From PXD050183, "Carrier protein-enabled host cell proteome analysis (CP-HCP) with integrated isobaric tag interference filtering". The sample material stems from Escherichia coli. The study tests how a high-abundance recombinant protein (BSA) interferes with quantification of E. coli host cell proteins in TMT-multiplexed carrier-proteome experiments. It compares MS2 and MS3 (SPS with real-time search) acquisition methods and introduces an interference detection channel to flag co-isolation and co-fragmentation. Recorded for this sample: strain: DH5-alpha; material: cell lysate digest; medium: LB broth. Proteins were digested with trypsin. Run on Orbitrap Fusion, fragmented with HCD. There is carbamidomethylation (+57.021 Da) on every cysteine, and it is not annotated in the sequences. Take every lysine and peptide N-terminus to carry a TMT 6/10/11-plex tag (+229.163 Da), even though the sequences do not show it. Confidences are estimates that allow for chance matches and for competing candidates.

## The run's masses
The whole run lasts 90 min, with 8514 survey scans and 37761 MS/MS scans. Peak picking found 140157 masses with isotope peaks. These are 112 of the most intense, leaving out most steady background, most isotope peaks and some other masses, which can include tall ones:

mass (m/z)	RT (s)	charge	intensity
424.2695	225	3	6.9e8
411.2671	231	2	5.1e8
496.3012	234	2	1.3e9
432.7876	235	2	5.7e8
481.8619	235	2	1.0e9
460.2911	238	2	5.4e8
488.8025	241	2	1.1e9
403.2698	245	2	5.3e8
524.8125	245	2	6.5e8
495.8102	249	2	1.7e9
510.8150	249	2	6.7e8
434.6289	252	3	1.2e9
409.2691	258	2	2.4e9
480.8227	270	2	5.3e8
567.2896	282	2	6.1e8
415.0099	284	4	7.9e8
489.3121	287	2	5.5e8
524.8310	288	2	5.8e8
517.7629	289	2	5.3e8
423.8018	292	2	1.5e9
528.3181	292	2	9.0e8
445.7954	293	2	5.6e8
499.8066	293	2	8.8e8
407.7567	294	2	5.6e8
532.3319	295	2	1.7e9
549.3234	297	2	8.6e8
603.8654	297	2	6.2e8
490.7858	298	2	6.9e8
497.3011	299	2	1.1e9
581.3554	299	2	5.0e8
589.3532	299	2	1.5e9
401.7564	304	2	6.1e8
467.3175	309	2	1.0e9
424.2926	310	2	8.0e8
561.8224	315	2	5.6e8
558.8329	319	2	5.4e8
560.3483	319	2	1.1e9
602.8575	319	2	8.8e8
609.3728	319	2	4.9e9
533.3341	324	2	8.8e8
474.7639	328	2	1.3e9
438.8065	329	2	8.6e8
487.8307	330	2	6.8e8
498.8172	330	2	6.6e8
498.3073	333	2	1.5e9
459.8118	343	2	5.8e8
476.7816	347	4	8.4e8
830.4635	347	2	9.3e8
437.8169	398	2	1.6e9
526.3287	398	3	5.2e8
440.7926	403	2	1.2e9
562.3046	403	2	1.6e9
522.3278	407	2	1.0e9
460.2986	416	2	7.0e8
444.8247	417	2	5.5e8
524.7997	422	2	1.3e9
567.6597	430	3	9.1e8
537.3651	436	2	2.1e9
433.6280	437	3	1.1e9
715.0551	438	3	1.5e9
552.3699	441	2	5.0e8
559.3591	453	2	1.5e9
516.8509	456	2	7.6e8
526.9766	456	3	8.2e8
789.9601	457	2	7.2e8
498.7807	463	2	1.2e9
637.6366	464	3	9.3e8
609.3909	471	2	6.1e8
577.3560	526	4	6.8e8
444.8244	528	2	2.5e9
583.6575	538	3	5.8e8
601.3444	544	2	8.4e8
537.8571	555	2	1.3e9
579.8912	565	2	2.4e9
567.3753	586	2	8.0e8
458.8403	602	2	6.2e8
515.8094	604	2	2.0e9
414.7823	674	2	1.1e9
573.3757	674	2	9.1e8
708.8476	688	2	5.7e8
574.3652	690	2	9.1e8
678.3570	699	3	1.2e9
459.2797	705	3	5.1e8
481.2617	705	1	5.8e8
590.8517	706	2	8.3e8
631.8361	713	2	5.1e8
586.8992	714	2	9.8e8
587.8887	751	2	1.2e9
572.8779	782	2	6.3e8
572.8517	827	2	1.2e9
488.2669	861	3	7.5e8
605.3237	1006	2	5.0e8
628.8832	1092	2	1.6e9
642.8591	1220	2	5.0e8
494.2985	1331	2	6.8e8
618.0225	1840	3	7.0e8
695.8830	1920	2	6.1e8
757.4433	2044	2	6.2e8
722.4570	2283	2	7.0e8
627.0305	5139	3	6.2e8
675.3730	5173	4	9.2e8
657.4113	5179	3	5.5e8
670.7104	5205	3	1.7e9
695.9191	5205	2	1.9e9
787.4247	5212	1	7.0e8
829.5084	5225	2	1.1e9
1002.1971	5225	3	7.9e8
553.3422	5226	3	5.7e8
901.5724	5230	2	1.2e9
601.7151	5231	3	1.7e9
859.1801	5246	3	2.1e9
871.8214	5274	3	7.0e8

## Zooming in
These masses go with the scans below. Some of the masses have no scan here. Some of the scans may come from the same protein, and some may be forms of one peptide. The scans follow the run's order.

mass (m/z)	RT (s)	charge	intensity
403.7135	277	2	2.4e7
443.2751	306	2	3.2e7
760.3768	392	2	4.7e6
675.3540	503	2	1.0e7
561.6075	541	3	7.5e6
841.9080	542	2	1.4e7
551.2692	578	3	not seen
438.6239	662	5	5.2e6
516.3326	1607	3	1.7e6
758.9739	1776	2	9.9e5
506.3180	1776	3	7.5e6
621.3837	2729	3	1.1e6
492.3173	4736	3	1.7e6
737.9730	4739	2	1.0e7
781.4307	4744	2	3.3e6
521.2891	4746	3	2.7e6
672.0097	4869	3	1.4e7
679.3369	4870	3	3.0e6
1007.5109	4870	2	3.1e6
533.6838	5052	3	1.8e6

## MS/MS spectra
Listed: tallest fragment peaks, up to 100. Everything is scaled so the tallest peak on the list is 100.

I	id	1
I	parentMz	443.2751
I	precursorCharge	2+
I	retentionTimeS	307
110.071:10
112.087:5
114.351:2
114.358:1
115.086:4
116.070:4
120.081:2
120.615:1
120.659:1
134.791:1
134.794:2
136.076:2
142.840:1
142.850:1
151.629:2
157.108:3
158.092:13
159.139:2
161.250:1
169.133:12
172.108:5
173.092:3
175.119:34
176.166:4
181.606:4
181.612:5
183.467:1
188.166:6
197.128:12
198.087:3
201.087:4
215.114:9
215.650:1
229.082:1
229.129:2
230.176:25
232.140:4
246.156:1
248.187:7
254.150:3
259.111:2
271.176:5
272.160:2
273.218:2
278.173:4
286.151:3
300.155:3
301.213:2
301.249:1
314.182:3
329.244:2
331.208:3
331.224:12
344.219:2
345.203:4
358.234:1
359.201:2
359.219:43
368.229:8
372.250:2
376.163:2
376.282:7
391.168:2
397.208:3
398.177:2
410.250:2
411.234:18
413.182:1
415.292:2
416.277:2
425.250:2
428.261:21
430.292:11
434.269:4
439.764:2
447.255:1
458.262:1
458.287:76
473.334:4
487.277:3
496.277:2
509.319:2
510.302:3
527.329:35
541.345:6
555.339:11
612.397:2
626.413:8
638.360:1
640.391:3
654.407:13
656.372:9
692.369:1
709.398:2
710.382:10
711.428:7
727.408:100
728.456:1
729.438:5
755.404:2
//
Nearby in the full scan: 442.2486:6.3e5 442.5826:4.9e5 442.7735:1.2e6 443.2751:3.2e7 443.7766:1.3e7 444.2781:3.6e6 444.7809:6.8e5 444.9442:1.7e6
Match: no confident match

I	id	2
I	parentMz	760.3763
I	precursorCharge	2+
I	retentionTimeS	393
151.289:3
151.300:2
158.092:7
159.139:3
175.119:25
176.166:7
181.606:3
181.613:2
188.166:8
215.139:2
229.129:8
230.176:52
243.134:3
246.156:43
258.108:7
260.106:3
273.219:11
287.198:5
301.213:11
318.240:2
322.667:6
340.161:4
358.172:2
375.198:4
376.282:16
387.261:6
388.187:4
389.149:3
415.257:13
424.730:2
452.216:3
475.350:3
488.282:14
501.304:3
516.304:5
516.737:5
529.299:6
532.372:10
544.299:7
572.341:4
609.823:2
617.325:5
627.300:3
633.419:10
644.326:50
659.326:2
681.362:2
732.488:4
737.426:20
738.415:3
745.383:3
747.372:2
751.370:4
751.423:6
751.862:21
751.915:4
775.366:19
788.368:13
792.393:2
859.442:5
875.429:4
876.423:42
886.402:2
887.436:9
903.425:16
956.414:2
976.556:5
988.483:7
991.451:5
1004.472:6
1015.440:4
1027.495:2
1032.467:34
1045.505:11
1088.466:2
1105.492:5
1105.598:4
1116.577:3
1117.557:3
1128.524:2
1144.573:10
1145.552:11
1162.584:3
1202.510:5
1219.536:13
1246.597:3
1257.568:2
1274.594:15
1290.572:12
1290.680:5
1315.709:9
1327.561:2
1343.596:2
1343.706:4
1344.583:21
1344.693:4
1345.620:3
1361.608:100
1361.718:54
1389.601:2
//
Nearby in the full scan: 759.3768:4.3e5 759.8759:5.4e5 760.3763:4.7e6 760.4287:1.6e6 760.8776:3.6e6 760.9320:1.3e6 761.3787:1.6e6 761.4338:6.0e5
Match: ANNDMQELEAR (prob. 99%)
Fragment ions:
| m/z | ion |
|---|---|
| 158.092 | y1-NH3 |
| 175.119 | y1 |
| 215.139 | internal EL-CO |
| 229.129 | y2-NH3 |
| 243.134 | internal EL |
| 246.156 | y2 |
| 258.108 | internal QE |
| 260.106 | internal MQ |
| 358.172 | y3-NH3 |
| 375.198 | y3 |
| 389.149 | internal MQE |
| 488.282 | y4 |
| 501.304 | a3 |
| 529.299 | b3 |
| 617.325 | y5 |
| 627.300 | b4-NH3 |
| 644.326 | b4 |
| 745.383 | y6 |
| 751.370 | prec-H2O++ |
| 751.862 | prec-NH3++ |
| 775.366 | b5 |
| 875.429 | a6 |
| 876.423 | y7 |
| 886.402 | b6-NH3 |
| 903.425 | b6 |
| 991.451 | y8 |
| 1004.472 | a7 |
| 1015.440 | b7-NH3 |
| 1032.467 | b7 |
| 1088.466 | y9-NH3 |
| 1105.492 | y9 |
| 1117.557 | a8 |
| 1128.524 | b8-NH3 |
| 1145.552 | b8 |
| 1202.510 | y10-NH3 |
| 1219.536 | y10 |
| 1246.597 | a9 |
| 1257.568 | b9-NH3 |
| 1274.594 | b9 |
| 1345.620 | b10 |

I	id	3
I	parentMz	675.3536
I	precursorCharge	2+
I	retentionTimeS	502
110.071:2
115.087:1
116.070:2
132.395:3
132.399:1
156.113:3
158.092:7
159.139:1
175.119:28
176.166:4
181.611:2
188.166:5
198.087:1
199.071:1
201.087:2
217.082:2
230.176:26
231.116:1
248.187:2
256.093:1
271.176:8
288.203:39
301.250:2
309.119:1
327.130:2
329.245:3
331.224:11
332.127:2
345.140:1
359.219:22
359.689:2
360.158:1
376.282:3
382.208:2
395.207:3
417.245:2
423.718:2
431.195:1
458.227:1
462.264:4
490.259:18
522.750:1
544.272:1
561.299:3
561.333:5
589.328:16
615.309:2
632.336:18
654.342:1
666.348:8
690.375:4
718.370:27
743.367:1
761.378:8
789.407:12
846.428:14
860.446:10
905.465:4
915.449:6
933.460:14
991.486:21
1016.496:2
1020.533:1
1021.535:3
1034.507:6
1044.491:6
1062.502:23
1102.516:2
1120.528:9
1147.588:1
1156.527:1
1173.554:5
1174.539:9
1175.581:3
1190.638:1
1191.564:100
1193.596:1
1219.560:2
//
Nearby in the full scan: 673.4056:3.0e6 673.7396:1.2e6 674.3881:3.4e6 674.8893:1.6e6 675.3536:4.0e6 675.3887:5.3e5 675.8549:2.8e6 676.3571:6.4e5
Match: EMVEAGSELR (prob. 99%)
Fragment ions:
| m/z | ion |
|---|---|
| 158.092 | y1-NH3 |
| 175.119 | y1 |
| 199.071 | internal SE-H2O |
| 201.087 | internal EA |
| 217.082 | internal SE |
| 231.116 | internal MV |
| 271.176 | y2-NH3 |
| 288.203 | y2 |
| 345.140 | internal EAGS |
| 360.158 | internal MVE |
| 417.245 | y3 |
| 431.195 | internal MVEA |
| 544.272 | y5-NH3 |
| 561.299 | y5 |
| 615.309 | y6-NH3 |
| 632.336 | y6 |
| 666.348 | prec-H2O++ |
| 718.370 | b4 |
| 743.367 | y7-H2O |
| 761.378 | y7 |
| 789.407 | b5 |
| 846.428 | b6 |
| 860.446 | y8 |
| 905.465 | a7 |
| 915.449 | b7-H2O |
| 933.460 | b7 |
| 991.486 | y9 |
| 1034.507 | a8 |
| 1044.491 | b8-H2O |
| 1062.502 | b8 |
| 1147.588 | a9 |
| 1175.581 | b9 |

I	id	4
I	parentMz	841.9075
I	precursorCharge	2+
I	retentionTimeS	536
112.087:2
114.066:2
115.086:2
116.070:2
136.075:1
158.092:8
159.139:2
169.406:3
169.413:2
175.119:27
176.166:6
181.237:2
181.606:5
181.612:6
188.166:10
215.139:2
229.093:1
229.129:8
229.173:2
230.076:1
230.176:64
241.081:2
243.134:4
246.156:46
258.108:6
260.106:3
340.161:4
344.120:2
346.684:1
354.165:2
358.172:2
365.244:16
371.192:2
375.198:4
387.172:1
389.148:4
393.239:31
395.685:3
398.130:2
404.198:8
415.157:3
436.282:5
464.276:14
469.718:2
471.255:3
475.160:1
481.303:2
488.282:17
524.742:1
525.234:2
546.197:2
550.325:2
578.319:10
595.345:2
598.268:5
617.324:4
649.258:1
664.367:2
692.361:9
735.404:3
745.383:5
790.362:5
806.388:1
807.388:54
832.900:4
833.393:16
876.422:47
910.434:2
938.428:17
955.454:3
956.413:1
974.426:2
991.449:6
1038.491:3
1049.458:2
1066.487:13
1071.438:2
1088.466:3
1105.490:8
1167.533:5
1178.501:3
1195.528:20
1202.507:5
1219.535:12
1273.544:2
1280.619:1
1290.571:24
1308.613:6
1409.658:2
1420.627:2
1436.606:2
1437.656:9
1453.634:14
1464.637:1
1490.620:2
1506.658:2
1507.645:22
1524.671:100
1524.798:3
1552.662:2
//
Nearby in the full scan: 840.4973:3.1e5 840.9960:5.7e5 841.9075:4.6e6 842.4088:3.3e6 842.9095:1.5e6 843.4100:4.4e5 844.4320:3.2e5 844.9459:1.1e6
Compared with scan 2, the neutral mass is about 163.06 Da heavier. The peaks in common include that scan's y3, y4, y5, y6, y7, y8, y9 and y10. Shifted by that mass: that scan's b3 to 692.361 (b4 here), b4 to 807.388 (b5 here), b5 to 938.428 (b6 here), b6 to 1066.487 (b7 here), b7 to 1195.528 (b8 here).
Match: YANNDMQELEAR (prob. 99%)
Fragment ions:
| m/z | ion |
|---|---|
| 112.087 | immonium R-NH3 |
| 136.075 | immonium Y |
| 158.092 | y1-NH3 |
| 175.119 | y1 |
| 215.139 | internal EL-CO |
| 229.093 | internal NN |
| 229.129 | y2-NH3 |
| 230.076 | internal ND |
| 243.134 | internal EL |
| 246.156 | y2 |
| 258.108 | internal QE |
| 260.106 | internal MQ |
| 344.120 | internal NND |
| 358.172 | y3-NH3 |
| 365.244 | a1 |
| 371.192 | internal QEL |
| 375.198 | y3 |
| 389.148 | internal MQE |
| 393.239 | b1 |
| 415.157 | internal ANND |
| 436.282 | a2 |
| 464.276 | b2 |
| 471.255 | y4-NH3 |
| 475.160 | internal NNDM |
| 488.282 | y4 |
| 550.325 | a3 |
| 578.319 | b3 |
| 617.324 | y5 |
| 692.361 | b4 |
| 745.383 | y6 |
| 790.362 | b5-NH3 |
| 807.388 | b5 |
| 832.900 | prec-H2O++ |
| 833.393 | prec-NH3++ |
| 876.422 | y7 |
| 910.434 | a6 |
| 938.428 | b6 |
| 974.426 | y8-NH3 |
| 991.449 | y8 |
| 1038.491 | a7 |
| 1049.458 | b7-NH3 |
| 1066.487 | b7 |
| 1088.466 | y9-NH3 |
| 1105.490 | y9 |
| 1167.533 | a8 |
| 1178.501 | b8-NH3 |
| 1195.528 | b8 |
| 1202.507 | y10-NH3 |
| 1219.535 | y10 |
| 1273.544 | y11-NH3 |
| 1280.619 | a9 |
| 1290.571 | y11 |
| 1308.613 | b9 |
| 1409.658 | a10 |
| 1420.627 | b10-NH3 |
| 1437.656 | b10 |

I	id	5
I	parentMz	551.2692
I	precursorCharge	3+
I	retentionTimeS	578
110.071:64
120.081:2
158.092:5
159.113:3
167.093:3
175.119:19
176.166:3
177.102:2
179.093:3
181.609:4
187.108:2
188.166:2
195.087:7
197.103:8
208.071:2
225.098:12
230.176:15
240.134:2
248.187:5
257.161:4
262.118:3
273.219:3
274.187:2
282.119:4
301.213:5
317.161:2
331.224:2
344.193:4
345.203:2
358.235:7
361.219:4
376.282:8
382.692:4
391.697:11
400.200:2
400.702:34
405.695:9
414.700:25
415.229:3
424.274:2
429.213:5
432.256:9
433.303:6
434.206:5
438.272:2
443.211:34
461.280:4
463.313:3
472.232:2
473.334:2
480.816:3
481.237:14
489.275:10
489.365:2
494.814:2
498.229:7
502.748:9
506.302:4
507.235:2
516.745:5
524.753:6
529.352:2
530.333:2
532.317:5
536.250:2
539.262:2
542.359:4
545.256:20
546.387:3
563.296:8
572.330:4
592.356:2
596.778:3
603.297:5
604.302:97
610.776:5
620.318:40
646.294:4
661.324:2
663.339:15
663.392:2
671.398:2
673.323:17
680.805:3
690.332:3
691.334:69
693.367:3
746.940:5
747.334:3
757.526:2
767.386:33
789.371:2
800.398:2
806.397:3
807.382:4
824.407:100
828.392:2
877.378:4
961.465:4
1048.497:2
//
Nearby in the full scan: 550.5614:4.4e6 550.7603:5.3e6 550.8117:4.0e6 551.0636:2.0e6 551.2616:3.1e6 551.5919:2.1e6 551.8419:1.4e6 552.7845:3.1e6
Match: AGMDSHGFGMASVR (prob. 99%)
Fragment ions:
| m/z | ion |
|---|---|
| 110.071 | immonium H |
| 120.081 | immonium F |
| 158.092 | y1-NH3 |
| 159.113 | internal SV-CO |
| 167.093 | internal HG-CO |
| 175.119 | y1 |
| 187.108 | internal SV |
| 195.087 | internal HG |
| 197.103 | internal SH-CO |
| 225.098 | internal SH |
| 257.161 | y2-NH3 |
| 262.118 | internal GFG |
| 274.187 | y2 |
| 282.119 | internal SHG |
| 301.213 | b1 |
| 344.193 | y3-NH3 |
| 358.235 | b2 |
| 361.219 | y3 |
| 405.695 | b6-H2O++ |
| 414.700 | b6++ |
| 415.229 | y4-NH3 |
| 432.256 | y4 |
| 434.206 | b7-H2O++ |
| 443.211 | b7++ |
| 461.280 | a3 |
| 472.232 | y9-H2O++ |
| 481.237 | y9++ |
| 489.275 | b3 |
| 516.745 | b8++ |
| 524.753 | y10++ |
| 536.250 | b9-H2O++ |
| 545.256 | b9++ |
| 563.296 | y5 |
| 603.297 | y6-NH3 |
| 604.302 | b4 |
| 610.776 | b10++ |
| 620.318 | y6 |
| 646.294 | b11++ |
| 663.339 | a5 |
| 673.323 | b5-H2O |
| 680.805 | b12-H2O++ |
| 691.334 | b5 |
| 767.386 | y7 |
| 800.398 | a6 |
| 806.397 | y8-H2O |
| 807.382 | y8-NH3 |
| 824.407 | y8 |
| 828.392 | b6 |
| 961.465 | y9 |
| 1048.497 | y10 |

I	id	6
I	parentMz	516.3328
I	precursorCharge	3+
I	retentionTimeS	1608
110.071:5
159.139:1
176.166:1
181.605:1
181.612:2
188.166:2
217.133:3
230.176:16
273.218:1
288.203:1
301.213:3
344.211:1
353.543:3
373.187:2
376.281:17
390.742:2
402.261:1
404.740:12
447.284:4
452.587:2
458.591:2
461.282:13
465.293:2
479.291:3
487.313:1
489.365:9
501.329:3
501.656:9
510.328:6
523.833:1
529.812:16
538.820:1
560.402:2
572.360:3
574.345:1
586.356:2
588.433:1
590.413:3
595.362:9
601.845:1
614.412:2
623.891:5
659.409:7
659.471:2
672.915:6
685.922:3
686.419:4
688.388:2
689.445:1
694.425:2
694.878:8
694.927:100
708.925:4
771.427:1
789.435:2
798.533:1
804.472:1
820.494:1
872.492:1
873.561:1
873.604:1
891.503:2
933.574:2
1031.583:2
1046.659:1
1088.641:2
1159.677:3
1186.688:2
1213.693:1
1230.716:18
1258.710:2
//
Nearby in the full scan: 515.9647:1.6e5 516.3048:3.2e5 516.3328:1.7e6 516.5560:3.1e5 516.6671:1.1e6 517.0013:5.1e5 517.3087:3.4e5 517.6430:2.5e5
Match: ASILTLTELK (prob. 90%)
Fragment ions:
| m/z | ion |
|---|---|
| 273.218 | a1 |
| 301.213 | b1 |
| 376.281 | y1 |
| 489.365 | y2 |
| 501.329 | b3 |
| 510.328 | prec-H2O+++ |
| 523.833 | y7++ |
| 614.412 | b4 |
| 623.891 | y9++ |
| 933.574 | y6 |
| 1046.659 | y7 |

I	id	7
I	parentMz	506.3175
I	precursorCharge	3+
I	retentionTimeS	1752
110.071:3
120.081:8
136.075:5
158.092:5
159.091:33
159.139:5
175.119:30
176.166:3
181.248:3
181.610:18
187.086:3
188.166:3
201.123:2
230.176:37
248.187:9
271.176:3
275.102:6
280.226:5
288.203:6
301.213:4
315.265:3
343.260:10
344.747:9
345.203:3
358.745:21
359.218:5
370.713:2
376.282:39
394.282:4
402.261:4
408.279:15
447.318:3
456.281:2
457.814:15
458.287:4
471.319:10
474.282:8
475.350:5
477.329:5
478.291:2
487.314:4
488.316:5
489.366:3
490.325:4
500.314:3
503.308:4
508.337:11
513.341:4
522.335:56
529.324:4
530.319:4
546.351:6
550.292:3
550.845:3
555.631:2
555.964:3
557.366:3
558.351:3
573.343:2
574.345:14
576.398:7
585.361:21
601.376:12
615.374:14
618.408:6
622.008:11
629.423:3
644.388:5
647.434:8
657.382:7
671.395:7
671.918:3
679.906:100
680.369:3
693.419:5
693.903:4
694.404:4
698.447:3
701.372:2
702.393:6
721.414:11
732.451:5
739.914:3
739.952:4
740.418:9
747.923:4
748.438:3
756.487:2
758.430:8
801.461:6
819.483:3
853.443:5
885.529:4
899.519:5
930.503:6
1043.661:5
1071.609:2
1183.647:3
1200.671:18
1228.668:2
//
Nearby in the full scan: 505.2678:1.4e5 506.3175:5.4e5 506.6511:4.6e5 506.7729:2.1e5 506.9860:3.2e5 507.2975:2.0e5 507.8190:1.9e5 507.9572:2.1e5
Match: KEVVEWLR (prob. 99%)
Fragment ions:
| m/z | ion |
|---|---|
| 158.092 | y1-NH3 |
| 159.091 | immonium W |
| 175.119 | y1 |
| 271.176 | y2-NH3 |
| 288.203 | y2 |
| 358.745 | b2++ |
| 408.279 | b3++ |
| 457.814 | b4++ |
| 474.282 | y3 |
| 500.314 | prec-H2O+++ |
| 522.335 | b5++ |
| 615.374 | b6++ |
| 671.918 | b7++ |
| 698.447 | b2-H2O |
| 702.393 | y5 |
| 801.461 | y6 |
| 930.503 | y7 |
| 1043.661 | b5 |

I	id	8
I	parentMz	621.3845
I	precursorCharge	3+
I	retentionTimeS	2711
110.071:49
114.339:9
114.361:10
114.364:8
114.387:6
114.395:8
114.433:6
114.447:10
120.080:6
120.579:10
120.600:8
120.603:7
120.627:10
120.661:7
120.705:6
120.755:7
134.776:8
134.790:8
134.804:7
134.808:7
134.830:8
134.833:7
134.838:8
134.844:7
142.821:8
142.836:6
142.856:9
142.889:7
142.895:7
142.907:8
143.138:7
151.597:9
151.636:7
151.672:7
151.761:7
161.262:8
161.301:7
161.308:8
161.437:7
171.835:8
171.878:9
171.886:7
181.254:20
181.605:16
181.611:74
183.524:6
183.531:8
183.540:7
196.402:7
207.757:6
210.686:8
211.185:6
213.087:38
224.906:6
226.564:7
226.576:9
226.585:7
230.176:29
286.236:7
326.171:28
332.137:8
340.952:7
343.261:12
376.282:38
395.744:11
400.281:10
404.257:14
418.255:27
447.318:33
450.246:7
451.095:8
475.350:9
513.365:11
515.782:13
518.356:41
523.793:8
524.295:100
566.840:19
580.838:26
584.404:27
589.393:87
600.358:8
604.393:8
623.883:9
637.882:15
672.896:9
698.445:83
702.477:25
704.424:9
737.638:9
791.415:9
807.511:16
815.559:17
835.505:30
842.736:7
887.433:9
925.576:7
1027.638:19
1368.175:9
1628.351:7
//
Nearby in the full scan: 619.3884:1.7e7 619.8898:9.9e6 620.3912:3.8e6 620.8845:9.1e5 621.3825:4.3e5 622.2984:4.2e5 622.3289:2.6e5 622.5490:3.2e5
Match: LGLANHPDLIAAAK (prob. 99%)
Fragment ions:
| m/z | ion |
|---|---|
| 110.071 | immonium H |
| 213.087 | internal PD |
| 343.261 | b1 |
| 376.282 | y1 |
| 400.281 | b2 |
| 418.255 | b6++ |
| 447.318 | y2 |
| 513.365 | b3 |
| 515.782 | b8-NH3++ |
| 518.356 | y3 |
| 524.295 | b8++ |
| 580.838 | b9++ |
| 584.404 | b4 |
| 589.393 | y4 |
| 672.896 | b11++ |
| 698.445 | b5 |
| 702.477 | y5 |
| 807.511 | a6 |
| 815.559 | y6 |
| 835.505 | b6 |
| 1027.638 | y8 |

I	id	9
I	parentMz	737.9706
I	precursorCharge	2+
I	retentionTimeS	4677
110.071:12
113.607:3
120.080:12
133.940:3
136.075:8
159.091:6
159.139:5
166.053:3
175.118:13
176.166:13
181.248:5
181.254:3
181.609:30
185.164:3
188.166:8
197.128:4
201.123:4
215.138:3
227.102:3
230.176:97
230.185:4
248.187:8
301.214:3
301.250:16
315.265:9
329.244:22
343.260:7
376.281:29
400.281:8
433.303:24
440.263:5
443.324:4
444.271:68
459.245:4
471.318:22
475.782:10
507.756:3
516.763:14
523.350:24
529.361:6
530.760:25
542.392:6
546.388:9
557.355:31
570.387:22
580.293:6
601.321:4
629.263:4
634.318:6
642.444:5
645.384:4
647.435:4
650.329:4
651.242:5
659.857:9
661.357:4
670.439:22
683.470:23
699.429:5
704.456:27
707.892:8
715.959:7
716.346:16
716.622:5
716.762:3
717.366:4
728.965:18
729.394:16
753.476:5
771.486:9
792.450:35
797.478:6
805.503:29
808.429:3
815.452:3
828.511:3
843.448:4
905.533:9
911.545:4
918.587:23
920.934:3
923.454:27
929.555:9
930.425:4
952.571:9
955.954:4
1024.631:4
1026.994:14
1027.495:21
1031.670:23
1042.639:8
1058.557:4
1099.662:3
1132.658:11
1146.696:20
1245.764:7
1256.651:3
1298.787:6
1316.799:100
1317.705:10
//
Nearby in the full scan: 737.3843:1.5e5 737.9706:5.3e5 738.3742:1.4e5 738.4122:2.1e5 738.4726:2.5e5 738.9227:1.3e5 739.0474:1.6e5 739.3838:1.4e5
Match: VDIITGTLGK (prob. 99%)
Fragment ions:
| m/z | ion |
|---|---|
| 301.250 | a1 |
| 329.244 | b1 |
| 376.281 | y1 |
| 433.303 | y2 |
| 444.271 | b2 |
| 529.361 | a3 |
| 546.388 | y3 |
| 557.355 | b3 |
| 642.444 | a4 |
| 647.435 | y4 |
| 670.439 | b4 |
| 704.456 | y5 |
| 728.965 | prec-H2O++ |
| 753.476 | b5-H2O |
| 771.486 | b5 |
| 805.503 | y6 |
| 828.511 | b6 |
| 911.545 | b7-H2O |
| 918.587 | y7 |
| 929.555 | b7 |
| 1024.631 | b8-H2O |
| 1031.670 | y8 |
| 1042.639 | b8 |
| 1099.662 | b9 |
| 1146.696 | y9 |

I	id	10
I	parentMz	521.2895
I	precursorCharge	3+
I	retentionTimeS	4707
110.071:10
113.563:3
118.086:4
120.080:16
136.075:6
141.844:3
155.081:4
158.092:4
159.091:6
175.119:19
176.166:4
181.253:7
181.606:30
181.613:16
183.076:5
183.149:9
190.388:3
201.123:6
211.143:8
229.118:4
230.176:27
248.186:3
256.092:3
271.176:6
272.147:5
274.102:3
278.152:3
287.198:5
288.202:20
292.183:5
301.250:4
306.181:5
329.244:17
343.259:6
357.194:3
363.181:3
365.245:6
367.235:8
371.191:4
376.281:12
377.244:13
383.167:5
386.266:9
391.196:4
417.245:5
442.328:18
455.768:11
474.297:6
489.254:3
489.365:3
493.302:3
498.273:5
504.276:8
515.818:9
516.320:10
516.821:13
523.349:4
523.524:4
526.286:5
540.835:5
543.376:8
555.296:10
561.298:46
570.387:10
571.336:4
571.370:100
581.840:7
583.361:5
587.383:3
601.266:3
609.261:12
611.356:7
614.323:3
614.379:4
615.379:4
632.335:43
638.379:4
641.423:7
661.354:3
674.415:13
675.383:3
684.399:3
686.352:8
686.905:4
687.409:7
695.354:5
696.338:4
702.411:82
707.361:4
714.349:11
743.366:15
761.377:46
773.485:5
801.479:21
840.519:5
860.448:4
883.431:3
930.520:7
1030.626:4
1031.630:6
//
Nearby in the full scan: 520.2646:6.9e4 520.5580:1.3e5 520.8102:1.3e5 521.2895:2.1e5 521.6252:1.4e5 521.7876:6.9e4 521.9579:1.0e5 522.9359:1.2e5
Compared with scan 3, this peptide measures about 212.15 Da heavier. The peaks in common include scan 3's y1, y2, y3, y5, y6, y7 and y8. Moved by the same mass: that scan's b4 to 930.520 (b6 here).
Match: VLEMVEAGSELR (prob. 99%)
Fragment ions:
| m/z | ion |
|---|---|
| 158.092 | y1-NH3 |
| 175.119 | y1 |
| 201.123 | internal VE-CO |
| 229.118 | internal VE |
| 256.092 | internal GSE-H2O |
| 271.176 | y2-NH3 |
| 272.147 | y5-H2O++ |
| 274.102 | internal GSE |
| 288.202 | y2 |
| 417.245 | y3 |
| 442.328 | b2 |
| 504.276 | y4 |
| 543.376 | a3 |
| 561.298 | y5 |
| 571.370 | b3 |
| 614.323 | y6-H2O |
| 632.335 | y6 |
| 674.415 | a4 |
| 684.399 | b4-H2O |
| 702.411 | b4 |
| 743.366 | y7-H2O |
| 761.377 | y7 |
| 801.479 | b5 |
| 860.448 | y8 |
| 930.520 | b6 |

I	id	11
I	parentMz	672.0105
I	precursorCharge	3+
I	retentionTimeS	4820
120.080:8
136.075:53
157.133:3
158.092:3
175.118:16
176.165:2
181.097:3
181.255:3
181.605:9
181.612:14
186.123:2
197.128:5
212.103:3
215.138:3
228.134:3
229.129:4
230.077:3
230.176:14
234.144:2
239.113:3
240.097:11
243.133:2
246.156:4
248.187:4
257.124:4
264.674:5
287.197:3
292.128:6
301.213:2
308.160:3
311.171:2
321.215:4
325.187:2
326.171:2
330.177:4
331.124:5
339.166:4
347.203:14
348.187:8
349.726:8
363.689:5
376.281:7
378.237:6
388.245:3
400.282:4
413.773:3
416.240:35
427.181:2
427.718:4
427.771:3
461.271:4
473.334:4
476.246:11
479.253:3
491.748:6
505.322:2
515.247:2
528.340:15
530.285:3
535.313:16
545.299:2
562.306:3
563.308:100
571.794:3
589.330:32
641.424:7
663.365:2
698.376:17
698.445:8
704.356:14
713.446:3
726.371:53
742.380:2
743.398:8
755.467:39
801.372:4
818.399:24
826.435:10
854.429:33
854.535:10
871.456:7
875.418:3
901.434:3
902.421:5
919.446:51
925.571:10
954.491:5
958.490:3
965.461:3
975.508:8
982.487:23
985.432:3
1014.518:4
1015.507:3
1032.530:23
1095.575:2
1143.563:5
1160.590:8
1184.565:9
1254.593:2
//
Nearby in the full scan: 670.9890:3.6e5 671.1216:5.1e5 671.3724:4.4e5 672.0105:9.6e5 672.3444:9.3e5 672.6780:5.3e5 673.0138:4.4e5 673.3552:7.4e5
Match: GEFYQQLTNDLETAR (prob. 99%)
Fragment ions:
| m/z | ion |
|---|---|
| 120.080 | immonium F |
| 136.075 | immonium Y |
| 158.092 | y1-NH3 |
| 175.118 | y1 |
| 197.128 | internal LT-H2O |
| 215.138 | internal LT |
| 229.129 | y2-NH3 |
| 230.077 | internal ND |
| 243.133 | internal LE |
| 246.156 | y2 |
| 257.124 | internal QQ |
| 292.128 | internal YQ |
| 330.177 | y3-NH3 |
| 331.124 | internal TND |
| 347.203 | y3 |
| 476.246 | y4 |
| 571.794 | y10-H2O++ |
| 589.330 | y5 |
| 704.356 | y6 |
| 726.371 | b4 |
| 801.372 | y7-NH3 |
| 818.399 | y7 |
| 826.435 | a5 |
| 854.429 | b5 |
| 901.434 | y8-H2O |
| 902.421 | y8-NH3 |
| 919.446 | y8 |
| 954.491 | a6 |
| 965.461 | b6-NH3 |
| 982.487 | b6 |
| 1014.518 | y9-H2O |
| 1015.507 | y9-NH3 |
| 1032.530 | y9 |
| 1095.575 | b7 |
| 1143.563 | y10-NH3 |
| 1160.590 | y10 |

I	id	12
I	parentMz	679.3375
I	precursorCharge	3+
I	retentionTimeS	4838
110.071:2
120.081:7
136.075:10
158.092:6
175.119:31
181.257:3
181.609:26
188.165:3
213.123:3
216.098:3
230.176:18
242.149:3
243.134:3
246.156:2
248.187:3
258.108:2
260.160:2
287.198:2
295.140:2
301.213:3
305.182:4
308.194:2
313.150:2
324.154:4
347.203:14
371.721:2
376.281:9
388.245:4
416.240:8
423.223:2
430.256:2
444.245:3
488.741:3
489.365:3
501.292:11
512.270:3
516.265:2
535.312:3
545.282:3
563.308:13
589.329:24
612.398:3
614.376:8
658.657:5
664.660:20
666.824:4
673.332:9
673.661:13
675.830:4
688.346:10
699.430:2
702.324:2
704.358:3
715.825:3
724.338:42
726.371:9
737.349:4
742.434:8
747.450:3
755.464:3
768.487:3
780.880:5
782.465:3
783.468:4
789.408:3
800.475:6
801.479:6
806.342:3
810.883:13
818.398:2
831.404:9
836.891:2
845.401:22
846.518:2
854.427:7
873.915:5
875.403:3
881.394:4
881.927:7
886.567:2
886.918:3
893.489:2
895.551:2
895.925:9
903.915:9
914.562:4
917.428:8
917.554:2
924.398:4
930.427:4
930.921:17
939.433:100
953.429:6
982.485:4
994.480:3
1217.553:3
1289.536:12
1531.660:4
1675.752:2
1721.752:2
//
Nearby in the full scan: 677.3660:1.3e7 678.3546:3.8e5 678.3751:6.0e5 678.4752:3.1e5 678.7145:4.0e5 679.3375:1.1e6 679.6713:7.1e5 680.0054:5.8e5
Match: no reliable match

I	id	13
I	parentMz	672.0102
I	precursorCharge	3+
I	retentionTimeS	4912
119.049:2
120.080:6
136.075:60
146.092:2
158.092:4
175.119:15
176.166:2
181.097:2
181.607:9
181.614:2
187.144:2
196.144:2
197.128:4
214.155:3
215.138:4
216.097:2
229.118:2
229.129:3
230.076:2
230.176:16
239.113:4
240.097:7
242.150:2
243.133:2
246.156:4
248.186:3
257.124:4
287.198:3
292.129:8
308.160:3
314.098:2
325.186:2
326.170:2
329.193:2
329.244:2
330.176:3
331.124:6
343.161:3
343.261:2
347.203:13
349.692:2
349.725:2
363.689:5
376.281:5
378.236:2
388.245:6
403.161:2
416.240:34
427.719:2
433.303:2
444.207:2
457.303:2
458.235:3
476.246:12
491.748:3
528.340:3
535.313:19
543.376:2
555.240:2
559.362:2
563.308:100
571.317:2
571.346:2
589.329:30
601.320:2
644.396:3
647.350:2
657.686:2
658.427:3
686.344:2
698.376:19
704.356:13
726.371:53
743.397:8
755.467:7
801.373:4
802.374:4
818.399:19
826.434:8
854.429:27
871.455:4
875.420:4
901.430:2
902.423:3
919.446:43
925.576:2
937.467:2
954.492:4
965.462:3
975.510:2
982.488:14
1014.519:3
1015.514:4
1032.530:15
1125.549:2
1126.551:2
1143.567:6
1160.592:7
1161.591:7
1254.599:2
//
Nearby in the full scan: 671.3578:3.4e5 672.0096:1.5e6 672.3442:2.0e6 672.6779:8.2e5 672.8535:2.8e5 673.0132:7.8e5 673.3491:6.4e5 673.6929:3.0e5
The same precursor as scan 11, but 2 min later. The peaks in common include scan 11's y3, y4, y5, y6, y7, y8, y9 and y10.
Match: GEFYQQLTNDLETAR (prob. 99%)
Fragment ions:
| m/z | ion |
|---|---|
| 120.080 | immonium F |
| 136.075 | immonium Y |
| 158.092 | y1-NH3 |
| 175.119 | y1 |
| 187.144 | internal LT-CO |
| 197.128 | internal LT-H2O |
| 214.155 | internal QL-CO |
| 215.138 | internal LT |
| 216.097 | internal TN |
| 229.118 | internal DL |
| 229.129 | y2-NH3 |
| 230.076 | internal ND |
| 242.150 | internal QL |
| 243.133 | internal LE |
| 246.156 | y2 |
| 257.124 | internal QQ |
| 292.129 | internal YQ |
| 329.193 | y3-H2O |
| 330.176 | y3-NH3 |
| 331.124 | internal TND |
| 343.161 | internal NDL |
| 347.203 | y3 |
| 444.207 | internal LTND |
| 458.235 | y4-H2O |
| 476.246 | y4 |
| 571.317 | y5-H2O |
| 589.329 | y5 |
| 686.344 | y6-H2O |
| 704.356 | y6 |
| 726.371 | b4 |
| 801.373 | y7-NH3 |
| 802.374 | y7-NH3 13C |
| 818.399 | y7 |
| 826.434 | a5 |
| 854.429 | b5 |
| 901.430 | y8-H2O |
| 902.423 | y8-NH3 |
| 919.446 | y8 |
| 954.492 | a6 |
| 965.462 | b6-NH3 |
| 982.488 | b6 |
| 1014.519 | y9-H2O |
| 1015.514 | y9-H2O 13C |
| 1032.530 | y9 |
| 1143.567 | y10-NH3 |
| 1160.592 | y10 |
| 1161.591 | y10 13C |

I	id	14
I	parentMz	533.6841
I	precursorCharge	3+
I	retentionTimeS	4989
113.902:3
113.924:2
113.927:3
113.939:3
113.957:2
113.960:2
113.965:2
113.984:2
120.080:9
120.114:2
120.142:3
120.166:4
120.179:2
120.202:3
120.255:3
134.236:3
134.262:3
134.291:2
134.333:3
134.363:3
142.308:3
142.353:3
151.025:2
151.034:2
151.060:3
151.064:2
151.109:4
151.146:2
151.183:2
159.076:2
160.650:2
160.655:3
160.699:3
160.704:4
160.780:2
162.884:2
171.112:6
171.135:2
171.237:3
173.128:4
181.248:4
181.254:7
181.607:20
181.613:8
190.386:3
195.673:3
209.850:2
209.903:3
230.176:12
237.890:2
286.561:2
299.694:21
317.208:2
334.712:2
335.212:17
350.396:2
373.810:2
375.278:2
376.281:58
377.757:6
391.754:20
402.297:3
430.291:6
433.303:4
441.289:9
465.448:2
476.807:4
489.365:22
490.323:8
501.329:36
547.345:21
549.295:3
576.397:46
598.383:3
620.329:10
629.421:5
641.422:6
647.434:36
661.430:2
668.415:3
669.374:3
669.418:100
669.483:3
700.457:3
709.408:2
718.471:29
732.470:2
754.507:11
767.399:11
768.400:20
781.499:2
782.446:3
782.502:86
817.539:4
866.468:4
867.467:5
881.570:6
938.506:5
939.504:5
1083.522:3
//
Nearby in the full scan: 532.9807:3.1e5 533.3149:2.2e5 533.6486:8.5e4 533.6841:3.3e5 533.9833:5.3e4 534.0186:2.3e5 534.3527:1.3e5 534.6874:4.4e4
Match: SLAPAIVAASIK (prob. 99%)
Fragment ions:
| m/z | ion |
|---|---|
| 171.112 | internal VA |
| 317.208 | b1 |
| 376.281 | y1 |
| 402.297 | a2 |
| 430.291 | b2 |
| 489.365 | y2 |
| 501.329 | b3 |
| 576.397 | y3 |
| 598.383 | b4 |
| 629.421 | y4-H2O |
| 641.422 | a5 |
| 647.434 | y4 |
| 669.418 | b5 |
| 700.457 | y5-H2O |
| 718.471 | y5 |
| 754.507 | a6 |
| 782.502 | b6 |
| 817.539 | y6 |
| 881.570 | b7 |

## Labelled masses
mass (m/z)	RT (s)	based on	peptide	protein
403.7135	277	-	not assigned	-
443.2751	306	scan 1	not assigned	-
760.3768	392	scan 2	ANNDMQELEAR	kbl
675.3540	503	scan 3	EMVEAGSELR	kbl
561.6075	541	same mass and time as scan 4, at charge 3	YANNDMQELEAR	kbl
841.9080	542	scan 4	YANNDMQELEAR	kbl
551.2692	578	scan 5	AGMDSHGFGMASVR	kbl
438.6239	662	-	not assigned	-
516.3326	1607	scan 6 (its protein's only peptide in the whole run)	ASILTLTELK	yzcX (rests on one peptide)
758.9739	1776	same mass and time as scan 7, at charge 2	KEVVEWLR	kbl
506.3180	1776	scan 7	KEVVEWLR	kbl
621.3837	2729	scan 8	LGLANHPDLIAAAK	kbl
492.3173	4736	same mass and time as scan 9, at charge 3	VDIITGTLGK	kbl
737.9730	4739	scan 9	VDIITGTLGK	kbl
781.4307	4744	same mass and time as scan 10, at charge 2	VLEMVEAGSELR	kbl
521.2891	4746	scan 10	VLEMVEAGSELR	kbl
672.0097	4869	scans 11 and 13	GEFYQQLTNDLETAR	kbl
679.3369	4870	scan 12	not assigned	-
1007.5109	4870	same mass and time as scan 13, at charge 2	GEFYQQLTNDLETAR	kbl
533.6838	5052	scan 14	SLAPAIVAASIK	kbl

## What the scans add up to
- Scans 2, 3, 4, 5, 7, 8, 9, 10, 11, 13 and 14: 10 peptides of 2-amino-3-ketobutyrate coenzyme A ligase (kbl, P0AB78). These scans cover residues 3-17, 53-80, 153-164, 235-244, 258-265 and 276-299 of its 398 residues.